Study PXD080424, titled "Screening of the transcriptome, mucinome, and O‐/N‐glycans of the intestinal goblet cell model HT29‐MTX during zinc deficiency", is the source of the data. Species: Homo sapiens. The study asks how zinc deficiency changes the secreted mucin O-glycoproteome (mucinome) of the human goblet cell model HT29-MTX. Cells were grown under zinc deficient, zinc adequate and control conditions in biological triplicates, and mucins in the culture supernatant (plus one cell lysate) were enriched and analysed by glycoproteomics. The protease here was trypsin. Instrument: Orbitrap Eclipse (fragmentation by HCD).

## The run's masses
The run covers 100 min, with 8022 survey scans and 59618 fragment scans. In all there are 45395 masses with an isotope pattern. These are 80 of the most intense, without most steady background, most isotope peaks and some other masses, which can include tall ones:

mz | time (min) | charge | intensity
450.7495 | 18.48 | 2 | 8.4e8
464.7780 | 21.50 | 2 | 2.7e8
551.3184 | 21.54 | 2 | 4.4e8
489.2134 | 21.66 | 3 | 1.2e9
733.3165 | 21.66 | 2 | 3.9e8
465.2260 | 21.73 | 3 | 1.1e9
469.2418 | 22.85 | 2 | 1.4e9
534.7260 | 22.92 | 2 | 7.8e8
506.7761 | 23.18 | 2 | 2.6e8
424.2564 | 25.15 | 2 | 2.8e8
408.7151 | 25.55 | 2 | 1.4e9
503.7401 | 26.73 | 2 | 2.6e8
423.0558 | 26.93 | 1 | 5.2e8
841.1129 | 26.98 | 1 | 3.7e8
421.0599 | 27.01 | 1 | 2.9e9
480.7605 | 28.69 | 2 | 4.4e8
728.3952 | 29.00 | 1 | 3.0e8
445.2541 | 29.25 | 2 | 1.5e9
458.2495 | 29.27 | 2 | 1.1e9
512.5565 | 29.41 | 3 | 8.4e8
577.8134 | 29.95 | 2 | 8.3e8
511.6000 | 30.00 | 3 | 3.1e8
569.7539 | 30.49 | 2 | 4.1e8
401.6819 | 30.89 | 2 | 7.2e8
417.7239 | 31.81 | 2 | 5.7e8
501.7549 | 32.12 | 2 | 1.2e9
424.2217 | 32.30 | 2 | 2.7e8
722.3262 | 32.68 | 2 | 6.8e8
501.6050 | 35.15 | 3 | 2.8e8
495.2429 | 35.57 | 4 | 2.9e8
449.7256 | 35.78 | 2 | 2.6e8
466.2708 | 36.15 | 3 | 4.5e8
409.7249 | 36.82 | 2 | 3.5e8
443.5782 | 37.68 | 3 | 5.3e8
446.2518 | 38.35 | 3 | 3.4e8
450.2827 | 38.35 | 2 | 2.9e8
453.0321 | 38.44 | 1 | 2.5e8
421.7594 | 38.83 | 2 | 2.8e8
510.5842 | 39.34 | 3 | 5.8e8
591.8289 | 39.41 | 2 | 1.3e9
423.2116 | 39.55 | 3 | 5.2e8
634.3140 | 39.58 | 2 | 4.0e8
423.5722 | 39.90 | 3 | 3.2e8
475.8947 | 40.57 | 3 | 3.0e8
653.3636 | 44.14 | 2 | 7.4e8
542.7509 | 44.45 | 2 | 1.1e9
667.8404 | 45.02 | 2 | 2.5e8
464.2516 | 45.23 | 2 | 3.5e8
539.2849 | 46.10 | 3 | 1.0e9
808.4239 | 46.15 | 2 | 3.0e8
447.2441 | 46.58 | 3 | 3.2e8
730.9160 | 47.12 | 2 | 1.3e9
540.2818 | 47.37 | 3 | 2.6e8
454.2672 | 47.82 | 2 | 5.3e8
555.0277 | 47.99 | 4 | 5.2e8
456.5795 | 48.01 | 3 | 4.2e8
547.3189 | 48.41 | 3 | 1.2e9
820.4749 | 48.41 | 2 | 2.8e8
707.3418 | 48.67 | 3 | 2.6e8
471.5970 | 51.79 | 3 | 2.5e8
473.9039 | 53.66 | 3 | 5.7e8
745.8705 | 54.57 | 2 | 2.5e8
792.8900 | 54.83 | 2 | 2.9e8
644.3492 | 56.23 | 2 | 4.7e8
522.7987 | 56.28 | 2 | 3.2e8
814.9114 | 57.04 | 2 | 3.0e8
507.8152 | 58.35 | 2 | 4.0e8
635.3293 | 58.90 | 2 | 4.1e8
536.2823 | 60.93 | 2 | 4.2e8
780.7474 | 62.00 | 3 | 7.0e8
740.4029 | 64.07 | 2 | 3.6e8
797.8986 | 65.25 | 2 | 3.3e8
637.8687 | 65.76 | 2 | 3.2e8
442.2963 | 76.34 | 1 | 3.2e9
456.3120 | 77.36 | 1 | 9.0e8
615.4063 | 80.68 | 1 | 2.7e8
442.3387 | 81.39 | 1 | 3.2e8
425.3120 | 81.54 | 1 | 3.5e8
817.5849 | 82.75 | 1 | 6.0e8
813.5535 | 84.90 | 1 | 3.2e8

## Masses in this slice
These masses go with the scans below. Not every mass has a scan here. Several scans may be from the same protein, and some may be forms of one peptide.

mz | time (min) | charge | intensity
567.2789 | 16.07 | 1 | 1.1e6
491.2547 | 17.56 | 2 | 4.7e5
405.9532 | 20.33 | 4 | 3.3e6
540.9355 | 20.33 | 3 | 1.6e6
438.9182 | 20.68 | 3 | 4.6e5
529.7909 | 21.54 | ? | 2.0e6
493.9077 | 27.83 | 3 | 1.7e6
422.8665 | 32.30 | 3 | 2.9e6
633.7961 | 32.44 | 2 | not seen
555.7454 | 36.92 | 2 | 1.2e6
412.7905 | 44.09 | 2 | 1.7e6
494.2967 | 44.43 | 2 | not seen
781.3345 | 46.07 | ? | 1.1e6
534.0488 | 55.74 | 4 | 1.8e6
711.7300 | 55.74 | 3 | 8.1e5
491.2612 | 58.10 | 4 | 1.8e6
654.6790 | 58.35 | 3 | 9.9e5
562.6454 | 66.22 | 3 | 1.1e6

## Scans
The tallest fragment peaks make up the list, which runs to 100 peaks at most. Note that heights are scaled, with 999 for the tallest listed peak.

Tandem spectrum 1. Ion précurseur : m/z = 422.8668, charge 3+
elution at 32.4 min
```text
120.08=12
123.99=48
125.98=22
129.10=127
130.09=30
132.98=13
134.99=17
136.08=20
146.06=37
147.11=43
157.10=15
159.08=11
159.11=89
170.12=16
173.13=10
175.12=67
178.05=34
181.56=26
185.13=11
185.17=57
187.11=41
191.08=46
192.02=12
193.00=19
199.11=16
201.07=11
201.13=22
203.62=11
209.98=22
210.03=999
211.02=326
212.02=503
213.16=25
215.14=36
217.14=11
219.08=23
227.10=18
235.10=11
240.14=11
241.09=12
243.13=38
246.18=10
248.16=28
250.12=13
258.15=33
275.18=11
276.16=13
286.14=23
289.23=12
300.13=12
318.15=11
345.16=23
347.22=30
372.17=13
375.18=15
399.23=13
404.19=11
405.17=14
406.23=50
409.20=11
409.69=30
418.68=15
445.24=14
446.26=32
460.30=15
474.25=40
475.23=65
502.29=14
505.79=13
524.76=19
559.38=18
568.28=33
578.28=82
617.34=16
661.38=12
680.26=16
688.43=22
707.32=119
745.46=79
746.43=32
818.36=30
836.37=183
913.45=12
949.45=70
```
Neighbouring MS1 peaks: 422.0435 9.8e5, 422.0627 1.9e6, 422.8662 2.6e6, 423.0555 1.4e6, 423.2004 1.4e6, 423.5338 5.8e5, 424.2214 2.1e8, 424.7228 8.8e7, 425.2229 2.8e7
Annotation:
175.12: y1
406.23: y3
203.62: y3++
578.28: y5
707.32: y6
836.37: y7
418.68: y7++
949.45: y8
475.23: y8++
524.76: y9++
568.28: y10++
219.08: b2
318.15: b3
345.16: y6-H2O++
818.36: y7-H2O
409.69: y7-H2O++
201.07: b2-H2O
191.08: a2
Best candidate: MSVIEEGDCKR [very high, 99%]
From: Glycogen phosphorylase, brain form (PYGB, P11216)

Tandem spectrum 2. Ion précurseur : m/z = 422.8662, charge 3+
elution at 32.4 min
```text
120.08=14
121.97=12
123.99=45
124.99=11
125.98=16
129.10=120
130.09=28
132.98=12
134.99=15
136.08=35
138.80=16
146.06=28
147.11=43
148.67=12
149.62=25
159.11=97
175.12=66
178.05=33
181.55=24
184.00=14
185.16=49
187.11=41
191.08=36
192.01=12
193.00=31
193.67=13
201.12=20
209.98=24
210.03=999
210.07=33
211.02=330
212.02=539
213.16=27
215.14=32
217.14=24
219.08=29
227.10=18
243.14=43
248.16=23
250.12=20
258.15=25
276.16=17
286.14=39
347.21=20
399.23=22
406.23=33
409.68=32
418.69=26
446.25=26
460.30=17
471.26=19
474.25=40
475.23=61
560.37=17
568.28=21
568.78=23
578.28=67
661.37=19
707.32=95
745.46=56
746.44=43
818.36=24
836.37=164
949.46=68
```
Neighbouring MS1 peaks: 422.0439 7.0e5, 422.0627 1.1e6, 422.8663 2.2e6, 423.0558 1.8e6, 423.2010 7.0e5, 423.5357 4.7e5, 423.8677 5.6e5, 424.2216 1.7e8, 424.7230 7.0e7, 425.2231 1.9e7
Same precursor as scan 1 and at about the same time. Recurring here: scan 1's y3, y5, y6, y7, y7++, y8, y8++ and y10++.
Annotation:
175.12: y1
406.23: y3
578.28: y5
707.32: y6
836.37: y7
418.69: y7++
949.46: y8
475.23: y8++
568.28: y10++
219.08: b2
818.36: y7-H2O
409.68: y7-H2O++
191.08: a2
568.78: y10++ isotope
Best candidate: MSVIEEGDCKR [very high, 99%]
From: Glycogen phosphorylase, brain form (PYGB, P11216)

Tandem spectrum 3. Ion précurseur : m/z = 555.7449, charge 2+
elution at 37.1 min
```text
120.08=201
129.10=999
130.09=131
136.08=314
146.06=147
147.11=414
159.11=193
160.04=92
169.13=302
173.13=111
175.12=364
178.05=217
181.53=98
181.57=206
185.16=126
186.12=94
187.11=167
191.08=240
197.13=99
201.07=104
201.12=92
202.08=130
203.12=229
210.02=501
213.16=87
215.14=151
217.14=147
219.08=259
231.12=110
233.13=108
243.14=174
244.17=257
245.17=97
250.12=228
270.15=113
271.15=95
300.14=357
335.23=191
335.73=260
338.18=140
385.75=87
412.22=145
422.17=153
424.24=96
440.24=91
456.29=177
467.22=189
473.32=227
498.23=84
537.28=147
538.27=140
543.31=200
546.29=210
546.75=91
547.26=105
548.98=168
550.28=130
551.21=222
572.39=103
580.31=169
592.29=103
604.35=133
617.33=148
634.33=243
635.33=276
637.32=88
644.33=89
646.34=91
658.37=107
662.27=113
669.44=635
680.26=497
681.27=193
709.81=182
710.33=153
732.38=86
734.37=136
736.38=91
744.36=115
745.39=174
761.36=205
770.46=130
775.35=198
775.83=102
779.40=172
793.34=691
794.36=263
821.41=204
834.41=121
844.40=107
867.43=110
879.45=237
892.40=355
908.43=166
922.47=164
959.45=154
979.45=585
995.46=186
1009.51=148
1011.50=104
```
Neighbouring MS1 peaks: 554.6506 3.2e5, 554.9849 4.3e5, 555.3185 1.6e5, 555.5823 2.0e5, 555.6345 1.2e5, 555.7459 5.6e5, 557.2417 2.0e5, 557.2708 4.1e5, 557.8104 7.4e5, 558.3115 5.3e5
Compared with scan 2, the neutral mass is about 156.10 Da lighter. Recurring here: that scan's b2. Moved by the same mass: that scan's y3 to 250.12 (y2 here), y5 to 422.17 (y4 here), y6 to 551.21 (y5 here), y7 to 680.26 (y6 here).
Annotation:
147.11: y1
250.12: y2
422.17: y4
551.21: y5
680.26: y6
793.34: y7
892.40: y8
979.45: y9
219.08: b2
129.10: y1-H2O
130.09: y1-NH3
201.07: b2-H2O
300.14: b3-H2O
191.08: a2
Best candidate: MSVIEEGDCK [very high, 99%]
From: Glycogen phosphorylase, brain form (PYGB, P11216)

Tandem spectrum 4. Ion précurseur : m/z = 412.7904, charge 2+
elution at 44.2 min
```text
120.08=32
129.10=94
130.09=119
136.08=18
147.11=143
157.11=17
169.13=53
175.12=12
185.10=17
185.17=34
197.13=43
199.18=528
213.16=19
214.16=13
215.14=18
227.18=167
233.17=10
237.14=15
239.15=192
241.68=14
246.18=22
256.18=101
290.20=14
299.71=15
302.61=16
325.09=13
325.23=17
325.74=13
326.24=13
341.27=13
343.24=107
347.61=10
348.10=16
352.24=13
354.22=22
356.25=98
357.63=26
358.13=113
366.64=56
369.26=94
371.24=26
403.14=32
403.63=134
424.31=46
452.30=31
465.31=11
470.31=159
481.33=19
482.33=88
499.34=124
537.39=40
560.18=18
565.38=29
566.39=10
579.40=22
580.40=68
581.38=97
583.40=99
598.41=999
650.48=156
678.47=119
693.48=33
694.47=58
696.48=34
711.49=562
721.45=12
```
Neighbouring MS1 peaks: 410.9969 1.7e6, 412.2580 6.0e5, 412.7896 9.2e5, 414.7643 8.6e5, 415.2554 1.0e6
Annotation:
147.11: y1
246.18: y2
343.24: y3
256.18: b2
369.26: b3
241.68: b4++
579.40: b5
290.20: b5++
678.47: b6
129.10: y1-H2O
130.09: y1-NH3
239.15: b2-NH3
352.24: b3-NH3
233.17: b4-NH3++
341.27: a3
650.48: a6
Best candidate: RVLIPVK [low, 45%]; or RVIIPVK [low, 45%]
The I/L forms fit the peaks equally well.
From: KH domain-containing, RNA-binding, signal transduction-associated protein 1 (KHDRBS1, Q07666) (or a close relative)

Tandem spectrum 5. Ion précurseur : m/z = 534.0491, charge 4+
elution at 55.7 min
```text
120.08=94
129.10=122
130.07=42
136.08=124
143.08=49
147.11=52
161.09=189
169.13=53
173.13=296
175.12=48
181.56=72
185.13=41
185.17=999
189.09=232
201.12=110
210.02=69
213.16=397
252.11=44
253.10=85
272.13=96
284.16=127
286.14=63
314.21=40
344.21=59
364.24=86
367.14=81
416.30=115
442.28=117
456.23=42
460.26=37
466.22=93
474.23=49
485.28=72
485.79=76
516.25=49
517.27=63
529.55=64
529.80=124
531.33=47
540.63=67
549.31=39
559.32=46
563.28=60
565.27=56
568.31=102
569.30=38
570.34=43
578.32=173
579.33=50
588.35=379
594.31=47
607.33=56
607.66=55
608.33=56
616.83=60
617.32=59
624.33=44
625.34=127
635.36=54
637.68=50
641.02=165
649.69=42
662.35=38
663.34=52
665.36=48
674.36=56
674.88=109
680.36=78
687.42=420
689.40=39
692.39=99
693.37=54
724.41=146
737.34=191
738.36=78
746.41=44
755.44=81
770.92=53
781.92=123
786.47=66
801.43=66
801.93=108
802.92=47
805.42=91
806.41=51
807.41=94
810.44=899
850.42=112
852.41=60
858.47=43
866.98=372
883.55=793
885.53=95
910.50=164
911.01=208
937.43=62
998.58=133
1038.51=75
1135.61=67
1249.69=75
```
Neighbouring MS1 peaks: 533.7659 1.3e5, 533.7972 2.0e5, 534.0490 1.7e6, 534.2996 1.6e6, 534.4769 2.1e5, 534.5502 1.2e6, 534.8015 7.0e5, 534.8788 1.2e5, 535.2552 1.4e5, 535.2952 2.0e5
Annotation:
147.11: y1
416.30: y3
531.33: y4
588.35: y5
687.42: y6
344.21: y6++
883.55: y8
442.28: y8++
998.58: y9
1249.69: y11
625.34: y11++
674.88: y12++
724.41: y13++
781.92: y14++
810.44: y15++
540.63: y15+++
866.98: y16++
578.32: y16+++
910.50: y17++
607.33: y17+++
641.02: y18+++
213.16: b2
314.21: b3
1135.61: b11
568.31: b11++
674.36: b13++
801.93: b16++
570.34: y5-H2O
559.32: y10-H2O++
616.83: y11-NH3++
801.43: y15-H2O++
858.47: y16-NH3++
617.32: b12-NH3++
665.36: b13-H2O++
185.17: a2
529.55: prec-H2O++++
529.80: prec-NH3++++
189.09: int. TS
201.12: int. VT
252.11: int. NH
253.10: int. HD
272.13: int. GDV
286.14: int. IGD
367.14: int. NHD
911.01: y17++ isotope
Best candidate: LVTSIGDVVNHDPVVGDRLK [very high, 99%]
From: Glycogen phosphorylase, brain form (PYGB, P11216)

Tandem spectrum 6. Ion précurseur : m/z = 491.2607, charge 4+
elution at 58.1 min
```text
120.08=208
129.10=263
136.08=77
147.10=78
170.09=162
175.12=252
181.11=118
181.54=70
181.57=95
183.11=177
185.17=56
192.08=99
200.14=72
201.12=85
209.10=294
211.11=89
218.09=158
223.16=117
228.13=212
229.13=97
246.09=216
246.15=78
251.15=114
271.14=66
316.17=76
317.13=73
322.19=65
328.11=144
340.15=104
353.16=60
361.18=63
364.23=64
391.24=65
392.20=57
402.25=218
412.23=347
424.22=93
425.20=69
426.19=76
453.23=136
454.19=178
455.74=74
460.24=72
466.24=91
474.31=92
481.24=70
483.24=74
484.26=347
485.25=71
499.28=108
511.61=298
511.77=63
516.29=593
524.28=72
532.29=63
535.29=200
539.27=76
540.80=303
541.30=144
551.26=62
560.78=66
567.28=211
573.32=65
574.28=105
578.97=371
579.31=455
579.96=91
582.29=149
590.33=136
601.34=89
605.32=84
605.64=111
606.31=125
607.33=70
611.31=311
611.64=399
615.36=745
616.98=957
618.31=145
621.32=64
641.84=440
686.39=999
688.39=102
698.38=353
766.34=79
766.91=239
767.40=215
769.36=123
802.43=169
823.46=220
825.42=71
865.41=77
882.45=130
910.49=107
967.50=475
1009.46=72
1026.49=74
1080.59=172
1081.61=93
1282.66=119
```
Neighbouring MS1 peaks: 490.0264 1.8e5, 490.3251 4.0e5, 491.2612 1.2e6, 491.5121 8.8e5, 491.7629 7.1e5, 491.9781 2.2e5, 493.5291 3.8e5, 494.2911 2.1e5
Annotation:
175.12: y1
246.15: y2
402.25: y4
516.29: y5
615.36: y6
686.39: y7
823.46: y8
412.23: y8++
910.49: y9
455.74: y9++
967.50: y10
484.26: y10++
1080.59: y11
540.80: y11++
590.33: y12++
1282.66: y13
641.84: y13++
698.38: y14++
766.91: y15++
511.61: y15+++
802.43: y16++
535.29: y16+++
578.97: y17+++
616.98: y18+++
228.13: b2
567.28: b5
882.45: b8
229.13: y2-NH3
532.29: y11-NH3++
211.11: b2-NH3
766.34: b7-NH3
865.41: b8-NH3
200.14: a2
539.27: a5
209.10: int. AH
218.09: int. NM-CO
223.16: int. HL-CO
246.09: int. NM
251.15: int. HL
271.14: int. VNG
317.13: int. NMA
322.19: int. AHL
340.15: int. MAH
353.16: int. GSHA
453.23: int. MAHL
454.19: int. NMAH
579.31: y17+++ isotope
Best candidate: INMAHLCVIGSHAVNGVAR [very high, 99%]
From: Glycogen phosphorylase, brain form (PYGB, P11216)

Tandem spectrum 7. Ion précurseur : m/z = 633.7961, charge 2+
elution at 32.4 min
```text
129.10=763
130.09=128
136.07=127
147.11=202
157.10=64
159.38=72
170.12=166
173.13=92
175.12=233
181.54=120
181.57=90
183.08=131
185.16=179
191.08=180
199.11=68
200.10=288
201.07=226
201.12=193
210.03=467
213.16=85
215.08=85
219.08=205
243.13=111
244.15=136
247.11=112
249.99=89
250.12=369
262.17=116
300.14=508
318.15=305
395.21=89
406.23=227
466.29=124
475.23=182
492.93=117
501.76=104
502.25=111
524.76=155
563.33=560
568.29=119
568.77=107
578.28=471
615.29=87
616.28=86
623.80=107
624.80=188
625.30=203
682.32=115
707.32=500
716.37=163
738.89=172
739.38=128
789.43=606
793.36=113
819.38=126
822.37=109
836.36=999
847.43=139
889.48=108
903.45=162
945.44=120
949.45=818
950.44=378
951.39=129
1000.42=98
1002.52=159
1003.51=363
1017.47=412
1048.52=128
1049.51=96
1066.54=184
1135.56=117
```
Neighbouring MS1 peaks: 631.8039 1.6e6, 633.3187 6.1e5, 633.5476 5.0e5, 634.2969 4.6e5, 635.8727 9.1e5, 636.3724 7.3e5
Same neutral mass as scan 2, at another charge and at about the same time. Shared peaks include scan 2's y1, y3, y5, y6, y7, y8, y8++ and y10++.
Annotation:
175.12: y1
406.23: y3
578.28: y5
707.32: y6
836.36: y7
949.45: y8
475.23: y8++
1048.52: y9
524.76: y9++
568.29: y10++
219.08: b2
318.15: b3
201.07: b2-H2O
300.14: b3-H2O
191.08: a2
Best candidate: MSVIEEGDCKR [very high, 99%]
From: Glycogen phosphorylase, brain form (PYGB, P11216)

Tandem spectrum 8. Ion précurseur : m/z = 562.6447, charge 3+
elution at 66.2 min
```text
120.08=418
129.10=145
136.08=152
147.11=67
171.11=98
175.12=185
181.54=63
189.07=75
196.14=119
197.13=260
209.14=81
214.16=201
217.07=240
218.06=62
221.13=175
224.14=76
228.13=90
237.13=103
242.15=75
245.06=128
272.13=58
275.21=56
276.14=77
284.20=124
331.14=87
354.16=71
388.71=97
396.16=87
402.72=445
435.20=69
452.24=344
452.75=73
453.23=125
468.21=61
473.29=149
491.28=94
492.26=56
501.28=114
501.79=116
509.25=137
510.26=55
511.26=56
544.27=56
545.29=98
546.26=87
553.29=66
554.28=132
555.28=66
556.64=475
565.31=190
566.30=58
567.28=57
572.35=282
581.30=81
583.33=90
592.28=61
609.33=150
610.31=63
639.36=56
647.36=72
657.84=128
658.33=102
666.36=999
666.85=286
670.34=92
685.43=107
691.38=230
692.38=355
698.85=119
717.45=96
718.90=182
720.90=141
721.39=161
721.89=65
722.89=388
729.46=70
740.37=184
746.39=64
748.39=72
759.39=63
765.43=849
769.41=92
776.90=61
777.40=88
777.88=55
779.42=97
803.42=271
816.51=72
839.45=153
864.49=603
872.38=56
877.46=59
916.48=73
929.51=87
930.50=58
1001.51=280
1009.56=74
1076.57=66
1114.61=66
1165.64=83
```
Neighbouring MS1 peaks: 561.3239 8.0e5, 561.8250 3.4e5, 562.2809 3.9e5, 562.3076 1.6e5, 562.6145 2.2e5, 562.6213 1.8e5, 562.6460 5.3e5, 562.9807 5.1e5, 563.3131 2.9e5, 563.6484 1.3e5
Annotation:
175.12: y1
565.31: y4
666.36: y5
765.43: y6
864.49: y7
501.28: y8++
609.33: y10++
722.89: y12++
779.42: y13++
242.15: b2
272.13: y2-NH3
435.20: y3-NH3
748.39: y6-NH3
657.84: y11-NH3++
224.14: b2-H2O
554.28: b5-H2O
402.72: b7-H2O++
452.24: b8-H2O++
501.79: b9-H2O++
214.16: a2
556.64: prec-H2O+++
209.14: int. HV-CO
228.13: int. LN
237.13: int. HV
331.14: int. LNC
354.16: int. CLH
136.08: immonium Y
Best candidate: QLLNCLHVVTLYNR [very high, 99%]
From: Glycogen phosphorylase, brain form (PYGB, P11216)

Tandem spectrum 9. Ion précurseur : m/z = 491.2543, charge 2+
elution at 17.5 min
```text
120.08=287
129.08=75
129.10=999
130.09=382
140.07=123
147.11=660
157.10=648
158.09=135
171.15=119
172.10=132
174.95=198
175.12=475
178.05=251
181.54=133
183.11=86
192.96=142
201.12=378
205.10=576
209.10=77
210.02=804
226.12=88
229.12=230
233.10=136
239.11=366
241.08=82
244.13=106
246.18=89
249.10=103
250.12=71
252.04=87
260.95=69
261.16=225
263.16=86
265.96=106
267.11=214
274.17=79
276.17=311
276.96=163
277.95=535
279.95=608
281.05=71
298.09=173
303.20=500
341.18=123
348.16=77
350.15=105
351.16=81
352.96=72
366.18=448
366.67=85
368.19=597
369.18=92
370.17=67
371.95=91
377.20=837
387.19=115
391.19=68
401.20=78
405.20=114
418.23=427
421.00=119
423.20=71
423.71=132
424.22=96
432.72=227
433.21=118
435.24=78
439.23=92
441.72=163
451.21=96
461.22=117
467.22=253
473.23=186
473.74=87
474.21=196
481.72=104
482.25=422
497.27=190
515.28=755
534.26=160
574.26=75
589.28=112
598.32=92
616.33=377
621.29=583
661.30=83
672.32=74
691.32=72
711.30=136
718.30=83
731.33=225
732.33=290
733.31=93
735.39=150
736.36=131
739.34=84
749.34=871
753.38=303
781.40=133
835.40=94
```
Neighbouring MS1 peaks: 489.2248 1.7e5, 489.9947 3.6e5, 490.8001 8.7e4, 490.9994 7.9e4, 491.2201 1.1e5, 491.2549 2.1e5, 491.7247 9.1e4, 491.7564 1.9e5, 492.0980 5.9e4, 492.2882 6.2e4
Annotation:
147.11: y1
246.18: y2
303.20: y3
418.23: y4
515.28: y5
616.33: y6
753.38: y7
377.20: y7++
441.72: y8++
229.12: b2
366.18: b3
467.22: b4
835.40: b8
129.10: y1-H2O
130.09: y1-NH3
401.20: y4-NH3
497.27: y5-H2O
598.32: y6-H2O
735.39: y7-H2O
736.36: y7-NH3
368.19: y7-H2O++
432.72: y8-H2O++
433.21: y8-NH3++
348.16: b3-H2O
661.30: b6-H2O
718.30: b7-H2O
201.12: a2
439.23: a4
482.25: prec-H2O++
Best candidate: VEHTPDGVK [very high, 99%]
From: Glycogen phosphorylase, brain form (PYGB, P11216)

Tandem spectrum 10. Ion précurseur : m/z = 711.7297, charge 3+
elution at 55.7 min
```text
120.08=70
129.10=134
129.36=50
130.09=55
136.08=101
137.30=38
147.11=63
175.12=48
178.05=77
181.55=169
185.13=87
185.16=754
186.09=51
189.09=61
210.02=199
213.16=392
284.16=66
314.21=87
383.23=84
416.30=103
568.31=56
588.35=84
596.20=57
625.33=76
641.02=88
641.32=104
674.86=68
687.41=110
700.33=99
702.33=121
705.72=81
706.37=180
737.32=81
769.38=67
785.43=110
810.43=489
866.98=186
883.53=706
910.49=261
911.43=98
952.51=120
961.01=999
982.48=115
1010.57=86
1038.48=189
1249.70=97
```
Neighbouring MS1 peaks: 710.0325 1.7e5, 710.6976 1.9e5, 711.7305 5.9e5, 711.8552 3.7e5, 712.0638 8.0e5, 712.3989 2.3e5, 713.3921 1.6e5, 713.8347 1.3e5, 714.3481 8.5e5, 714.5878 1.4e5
The same neutral mass as scan 5, in a different charge state and at about the same time. Recurring here: scan 5's y1, y3, y5, y6, y8, y15++, y16++ and y17++.
Annotation:
147.11: y1
416.30: y3
588.35: y5
687.41: y6
883.53: y8
625.33: y11++
674.86: y12++
810.43: y15++
866.98: y16++
910.49: y17++
961.01: y18++
213.16: b2
314.21: b3
785.43: b8
568.31: b11++
129.10: y1-H2O
130.09: y1-NH3
952.51: y18-NH3++
383.23: b4-H2O
185.16: a2
705.72: prec-H2O+++
Best candidate: LVTSIGDVVNHDPVVGDRLK [very high, 99%]
From: Glycogen phosphorylase, brain form (PYGB, P11216)

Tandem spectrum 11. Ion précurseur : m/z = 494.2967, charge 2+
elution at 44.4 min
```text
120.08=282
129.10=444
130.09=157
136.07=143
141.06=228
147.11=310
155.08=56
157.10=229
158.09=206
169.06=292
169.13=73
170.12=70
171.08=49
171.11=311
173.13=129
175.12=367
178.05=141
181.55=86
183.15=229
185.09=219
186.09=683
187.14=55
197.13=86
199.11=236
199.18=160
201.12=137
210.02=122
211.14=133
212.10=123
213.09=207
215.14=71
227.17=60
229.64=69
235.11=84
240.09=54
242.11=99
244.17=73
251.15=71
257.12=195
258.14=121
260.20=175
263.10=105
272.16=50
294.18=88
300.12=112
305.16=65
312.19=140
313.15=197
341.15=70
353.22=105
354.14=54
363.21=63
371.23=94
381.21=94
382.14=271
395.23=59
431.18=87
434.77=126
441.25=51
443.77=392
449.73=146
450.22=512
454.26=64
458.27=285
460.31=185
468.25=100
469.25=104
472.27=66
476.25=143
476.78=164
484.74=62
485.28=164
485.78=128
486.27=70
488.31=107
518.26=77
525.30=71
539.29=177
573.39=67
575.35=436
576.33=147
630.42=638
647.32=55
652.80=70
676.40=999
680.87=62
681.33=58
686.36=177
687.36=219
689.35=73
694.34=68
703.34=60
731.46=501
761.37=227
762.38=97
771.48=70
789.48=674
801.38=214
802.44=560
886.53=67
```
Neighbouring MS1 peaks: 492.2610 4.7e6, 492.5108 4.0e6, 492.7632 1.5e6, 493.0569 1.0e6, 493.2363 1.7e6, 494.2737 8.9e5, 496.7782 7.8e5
Annotation:
175.12: y1
488.31: y4
575.35: y5
676.40: y6
789.48: y7
886.53: y8
443.77: y8++
199.11: b2
312.19: b3
158.09: y1-NH3
771.48: y7-H2O
434.77: y8-H2O++
294.18: b3-H2O
395.23: b4-H2O
171.11: a2
485.28: prec-H2O++
485.78: prec-NH3++
Best candidate: TPLTSITVR [very high, 99%]
From: Mucin-17 (MUC17, Q685J3)

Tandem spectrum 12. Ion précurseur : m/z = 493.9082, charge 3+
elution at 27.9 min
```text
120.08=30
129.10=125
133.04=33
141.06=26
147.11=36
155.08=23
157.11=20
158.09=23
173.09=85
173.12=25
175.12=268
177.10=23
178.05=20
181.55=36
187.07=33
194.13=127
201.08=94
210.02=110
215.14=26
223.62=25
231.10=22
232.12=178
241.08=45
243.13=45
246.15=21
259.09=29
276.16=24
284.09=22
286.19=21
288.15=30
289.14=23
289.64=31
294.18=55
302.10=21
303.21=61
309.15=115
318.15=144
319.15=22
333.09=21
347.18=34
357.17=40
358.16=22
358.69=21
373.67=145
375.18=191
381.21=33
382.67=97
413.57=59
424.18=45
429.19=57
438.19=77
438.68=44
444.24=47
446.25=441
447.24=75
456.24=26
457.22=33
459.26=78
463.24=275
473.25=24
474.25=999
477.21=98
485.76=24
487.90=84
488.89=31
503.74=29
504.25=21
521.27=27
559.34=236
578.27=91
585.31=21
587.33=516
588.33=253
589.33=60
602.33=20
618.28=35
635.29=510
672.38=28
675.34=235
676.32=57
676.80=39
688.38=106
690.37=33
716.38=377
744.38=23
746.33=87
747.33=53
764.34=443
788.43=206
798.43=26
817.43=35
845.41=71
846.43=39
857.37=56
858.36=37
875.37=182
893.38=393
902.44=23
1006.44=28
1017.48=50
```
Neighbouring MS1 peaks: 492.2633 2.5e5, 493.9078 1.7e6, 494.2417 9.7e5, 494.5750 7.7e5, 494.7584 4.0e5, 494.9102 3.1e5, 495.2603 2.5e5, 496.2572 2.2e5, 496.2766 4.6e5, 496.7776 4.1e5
Annotation:
175.12: y1
303.21: y2
463.24: y3
232.12: y3++
578.27: y4
289.64: y4++
635.29: y5
318.15: y5++
764.34: y6
382.67: y6++
893.38: y7
503.74: y8++
288.15: b2
375.18: b3
474.25: b4
587.33: b5
716.38: b6
358.69: b6++
845.41: b7
902.44: b8
1017.48: b9
157.11: y1-H2O
158.09: y1-NH3
286.19: y2-NH3
746.33: y6-H2O
373.67: y6-H2O++
875.37: y7-H2O
438.19: y7-H2O++
438.68: y7-NH3++
357.17: b3-H2O
358.16: b3-NH3
456.24: b4-H2O
457.22: b4-NH3
347.18: a3
446.25: a4
559.34: a5
688.38: a6
487.90: prec-H2O+++
187.07: int. EG
284.09: int. EGD-H2O
302.10: int. EGD
333.09: int. GDC(+57.02)
Best candidate: RMSVIEEGDC(+57.02)KR [very high, 99%]
From: Glycogen phosphorylase, brain form (PYGB, P11216)

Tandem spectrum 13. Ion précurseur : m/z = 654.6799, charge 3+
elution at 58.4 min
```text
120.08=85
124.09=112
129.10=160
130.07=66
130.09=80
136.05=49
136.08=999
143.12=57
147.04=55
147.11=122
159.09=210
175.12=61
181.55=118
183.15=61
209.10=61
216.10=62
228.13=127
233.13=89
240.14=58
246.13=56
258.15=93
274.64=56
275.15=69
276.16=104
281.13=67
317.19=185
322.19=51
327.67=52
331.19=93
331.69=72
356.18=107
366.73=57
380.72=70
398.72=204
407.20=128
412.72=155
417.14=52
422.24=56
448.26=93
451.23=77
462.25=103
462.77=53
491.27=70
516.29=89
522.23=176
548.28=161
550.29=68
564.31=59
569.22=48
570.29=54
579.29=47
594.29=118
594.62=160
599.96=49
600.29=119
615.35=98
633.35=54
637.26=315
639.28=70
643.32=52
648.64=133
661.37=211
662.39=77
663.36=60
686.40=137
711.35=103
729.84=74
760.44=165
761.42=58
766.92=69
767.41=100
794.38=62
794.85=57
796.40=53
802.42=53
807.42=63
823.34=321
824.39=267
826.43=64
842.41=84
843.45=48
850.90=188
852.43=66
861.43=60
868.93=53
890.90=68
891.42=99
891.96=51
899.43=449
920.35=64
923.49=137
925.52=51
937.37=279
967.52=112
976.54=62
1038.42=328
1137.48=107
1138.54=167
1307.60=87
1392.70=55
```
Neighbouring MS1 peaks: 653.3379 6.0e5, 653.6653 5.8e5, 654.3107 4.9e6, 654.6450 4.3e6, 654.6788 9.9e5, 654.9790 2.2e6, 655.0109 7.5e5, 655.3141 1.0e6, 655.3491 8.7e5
The same neutral mass as scan 6, at another charge and at about the same time. The peaks in common include scan 6's b2, y1, y5, y6, y7, y10, y15++ and y16++.
Annotation:
175.12: y1
516.29: y5
615.35: y6
686.40: y7
967.52: y10
766.92: y15++
802.42: y16++
228.13: b2
570.29: b11++
331.19: a3
Best candidate: INMAHLCVIGSHAVNGVAR [high, 90%]
From: Glycogen phosphorylase, brain form (PYGB, P11216)

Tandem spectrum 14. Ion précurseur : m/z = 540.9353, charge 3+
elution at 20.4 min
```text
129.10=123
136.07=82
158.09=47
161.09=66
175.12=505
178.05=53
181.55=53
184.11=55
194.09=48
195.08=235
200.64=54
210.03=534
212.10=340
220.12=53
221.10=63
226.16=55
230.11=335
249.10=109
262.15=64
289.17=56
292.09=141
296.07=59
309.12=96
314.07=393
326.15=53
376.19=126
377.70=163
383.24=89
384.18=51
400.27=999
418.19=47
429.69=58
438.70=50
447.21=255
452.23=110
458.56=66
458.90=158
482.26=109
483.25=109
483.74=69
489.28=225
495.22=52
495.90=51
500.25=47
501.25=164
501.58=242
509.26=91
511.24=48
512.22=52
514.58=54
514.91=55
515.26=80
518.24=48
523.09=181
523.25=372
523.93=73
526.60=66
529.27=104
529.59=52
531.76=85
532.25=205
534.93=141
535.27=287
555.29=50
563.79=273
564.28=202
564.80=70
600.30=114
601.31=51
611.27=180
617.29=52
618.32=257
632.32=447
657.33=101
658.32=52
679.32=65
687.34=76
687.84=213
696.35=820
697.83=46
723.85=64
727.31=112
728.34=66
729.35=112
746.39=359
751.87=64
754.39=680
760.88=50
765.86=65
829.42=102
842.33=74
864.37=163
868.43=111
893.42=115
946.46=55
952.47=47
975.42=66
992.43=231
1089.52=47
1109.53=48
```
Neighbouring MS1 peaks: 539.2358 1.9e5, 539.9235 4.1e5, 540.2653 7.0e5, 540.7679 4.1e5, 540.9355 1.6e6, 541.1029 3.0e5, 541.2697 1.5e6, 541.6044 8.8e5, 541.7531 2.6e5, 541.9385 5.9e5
Annotation:
175.12: y1
400.27: y3
200.64: y3++
482.26: y7++
563.79: y8++
632.32: y9++
696.35: y10++
230.11: b2
495.22: b4
611.27: b9++
723.85: b11++
158.09: y1-NH3
383.24: y3-NH3
946.46: y7-NH3
1109.53: y8-NH3
687.34: y10-H2O++
687.84: y10-NH3++
751.87: y11-NH3++
212.10: b2-H2O
534.93: prec-H2O+++
535.27: prec-NH3+++
136.07: immonium Y
Best candidate: TQQHYYERDPKR [very high, 99%]
From: Glycogen phosphorylase, brain form (PYGB, P11216)
Probable second peptide in the scan: STM(+15.99)QELNSR, charge 2, m/z 541.25; its peaks: y2 262.15, y3 376.19, y4 489.28, y5 618.32, y6 746.39, y7 893.42

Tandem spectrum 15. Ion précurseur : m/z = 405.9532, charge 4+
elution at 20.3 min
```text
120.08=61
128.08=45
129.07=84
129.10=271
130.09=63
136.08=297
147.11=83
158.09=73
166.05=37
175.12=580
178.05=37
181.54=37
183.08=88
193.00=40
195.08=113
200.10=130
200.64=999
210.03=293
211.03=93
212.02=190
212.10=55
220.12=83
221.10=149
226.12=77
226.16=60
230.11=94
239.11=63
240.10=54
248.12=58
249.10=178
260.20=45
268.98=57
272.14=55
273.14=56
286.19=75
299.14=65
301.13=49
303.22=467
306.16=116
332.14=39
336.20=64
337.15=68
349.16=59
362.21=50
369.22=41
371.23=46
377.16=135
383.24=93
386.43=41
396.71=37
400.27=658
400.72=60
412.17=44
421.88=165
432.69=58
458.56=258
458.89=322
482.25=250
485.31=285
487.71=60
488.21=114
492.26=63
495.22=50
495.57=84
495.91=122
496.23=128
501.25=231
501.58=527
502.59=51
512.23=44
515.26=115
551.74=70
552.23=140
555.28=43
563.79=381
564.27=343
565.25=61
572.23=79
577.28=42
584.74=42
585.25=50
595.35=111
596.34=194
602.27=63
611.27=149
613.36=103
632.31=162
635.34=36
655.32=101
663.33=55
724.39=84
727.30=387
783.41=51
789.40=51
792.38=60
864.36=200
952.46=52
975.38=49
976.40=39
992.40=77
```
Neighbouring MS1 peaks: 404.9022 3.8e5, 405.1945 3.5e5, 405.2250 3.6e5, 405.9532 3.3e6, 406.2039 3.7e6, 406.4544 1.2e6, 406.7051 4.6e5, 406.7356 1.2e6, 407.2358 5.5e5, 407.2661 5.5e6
The same neutral mass as scan 14, in a different charge state and at about the same time. The peaks in common include that scan's b2, b9++, y1, y3, y3++, y7++, y8++ and y9++.
Annotation:
175.12: y1
303.22: y2
400.27: y3
200.64: y3++
336.20: y5++
400.72: y6++
482.25: y7++
563.79: y8++
632.31: y9++
421.88: y9+++
230.11: b2
248.12: b4++
611.27: b9++
158.09: y1-NH3
286.19: y2-NH3
383.24: y3-NH3
783.41: y6-NH3
555.28: y8-NH3++
212.10: b2-H2O
239.11: b4-H2O++
602.27: b9-H2O++
136.08: immonium Y
Best candidate: TQQHYYERDPKR [very high, 99%]
From: Glycogen phosphorylase, brain form (PYGB, P11216)

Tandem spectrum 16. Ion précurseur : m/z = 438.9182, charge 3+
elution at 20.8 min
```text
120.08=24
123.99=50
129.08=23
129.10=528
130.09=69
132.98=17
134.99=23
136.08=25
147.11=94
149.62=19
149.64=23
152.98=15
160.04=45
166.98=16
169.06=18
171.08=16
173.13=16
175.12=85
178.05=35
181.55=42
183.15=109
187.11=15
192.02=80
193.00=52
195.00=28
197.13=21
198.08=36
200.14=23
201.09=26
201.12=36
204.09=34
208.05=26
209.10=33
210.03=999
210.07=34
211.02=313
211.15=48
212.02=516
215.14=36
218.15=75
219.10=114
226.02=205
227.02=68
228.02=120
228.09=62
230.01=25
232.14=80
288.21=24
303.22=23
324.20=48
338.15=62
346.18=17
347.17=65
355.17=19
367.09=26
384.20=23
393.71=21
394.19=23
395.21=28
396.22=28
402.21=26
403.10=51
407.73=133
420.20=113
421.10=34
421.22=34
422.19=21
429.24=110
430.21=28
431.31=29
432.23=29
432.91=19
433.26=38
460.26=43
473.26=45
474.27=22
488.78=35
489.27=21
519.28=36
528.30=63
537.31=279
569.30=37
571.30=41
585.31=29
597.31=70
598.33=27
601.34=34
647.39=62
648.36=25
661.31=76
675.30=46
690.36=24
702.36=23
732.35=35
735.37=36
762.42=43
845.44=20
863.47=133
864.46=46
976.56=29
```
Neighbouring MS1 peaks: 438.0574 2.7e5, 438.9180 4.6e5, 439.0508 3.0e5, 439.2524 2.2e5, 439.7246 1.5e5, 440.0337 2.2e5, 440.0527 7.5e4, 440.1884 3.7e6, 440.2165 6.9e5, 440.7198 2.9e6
Annotation:
147.11: y1
303.22: y2
431.31: y3
647.39: y5
324.20: y5++
762.42: y6
863.47: y7
432.23: y7++
976.56: y8
488.78: y8++
537.31: y9++
601.34: y10++
129.10: y1-H2O
130.09: y1-NH3
845.44: y7-H2O
528.30: y9-H2O++
432.91: prec-H2O+++
Best candidate: (+42.01)-AKPLTDSEKRK [high, 90%]
From: Glycogen phosphorylase, brain form (PYGB, P11216)

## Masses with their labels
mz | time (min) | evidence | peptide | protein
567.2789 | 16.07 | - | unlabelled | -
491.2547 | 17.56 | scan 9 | VEHTPDGVK | PYGB
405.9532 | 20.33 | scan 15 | TQQHYYERDPKR | PYGB
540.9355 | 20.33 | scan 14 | TQQHYYERDPKR | PYGB
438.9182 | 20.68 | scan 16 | (+42.01)-AKPLTDSEKRK | PYGB
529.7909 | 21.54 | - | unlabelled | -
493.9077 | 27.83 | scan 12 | RMSVIEEGDC(+57.02)KR | PYGB
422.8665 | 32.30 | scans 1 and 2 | MSVIEEGDCKR | PYGB
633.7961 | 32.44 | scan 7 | MSVIEEGDCKR | PYGB
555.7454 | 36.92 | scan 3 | MSVIEEGDCK | PYGB
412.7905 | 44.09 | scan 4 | RVLIPVK (I or L uncertain) | KHDRBS1 (or a close relative)
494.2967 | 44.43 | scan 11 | TPLTSITVR | MUC17
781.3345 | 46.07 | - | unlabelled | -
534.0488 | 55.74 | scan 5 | LVTSIGDVVNHDPVVGDRLK | PYGB
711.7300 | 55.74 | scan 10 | LVTSIGDVVNHDPVVGDRLK | PYGB
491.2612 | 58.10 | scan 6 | INMAHLCVIGSHAVNGVAR | PYGB
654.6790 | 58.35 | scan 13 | INMAHLCVIGSHAVNGVAR | PYGB
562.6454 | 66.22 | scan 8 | QLLNCLHVVTLYNR | PYGB

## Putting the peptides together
- Scans 1, 2, 3, 5, 6, 7, 8, 9, 10, 12, 13, 14, 15 and 16: 9 peptides of Glycogen phosphorylase, brain form (PYGB, P11216). These scans cover residues 2-12, 71-82, 207-215, 428-458, 577-590 and 623-642 of its 843 residues.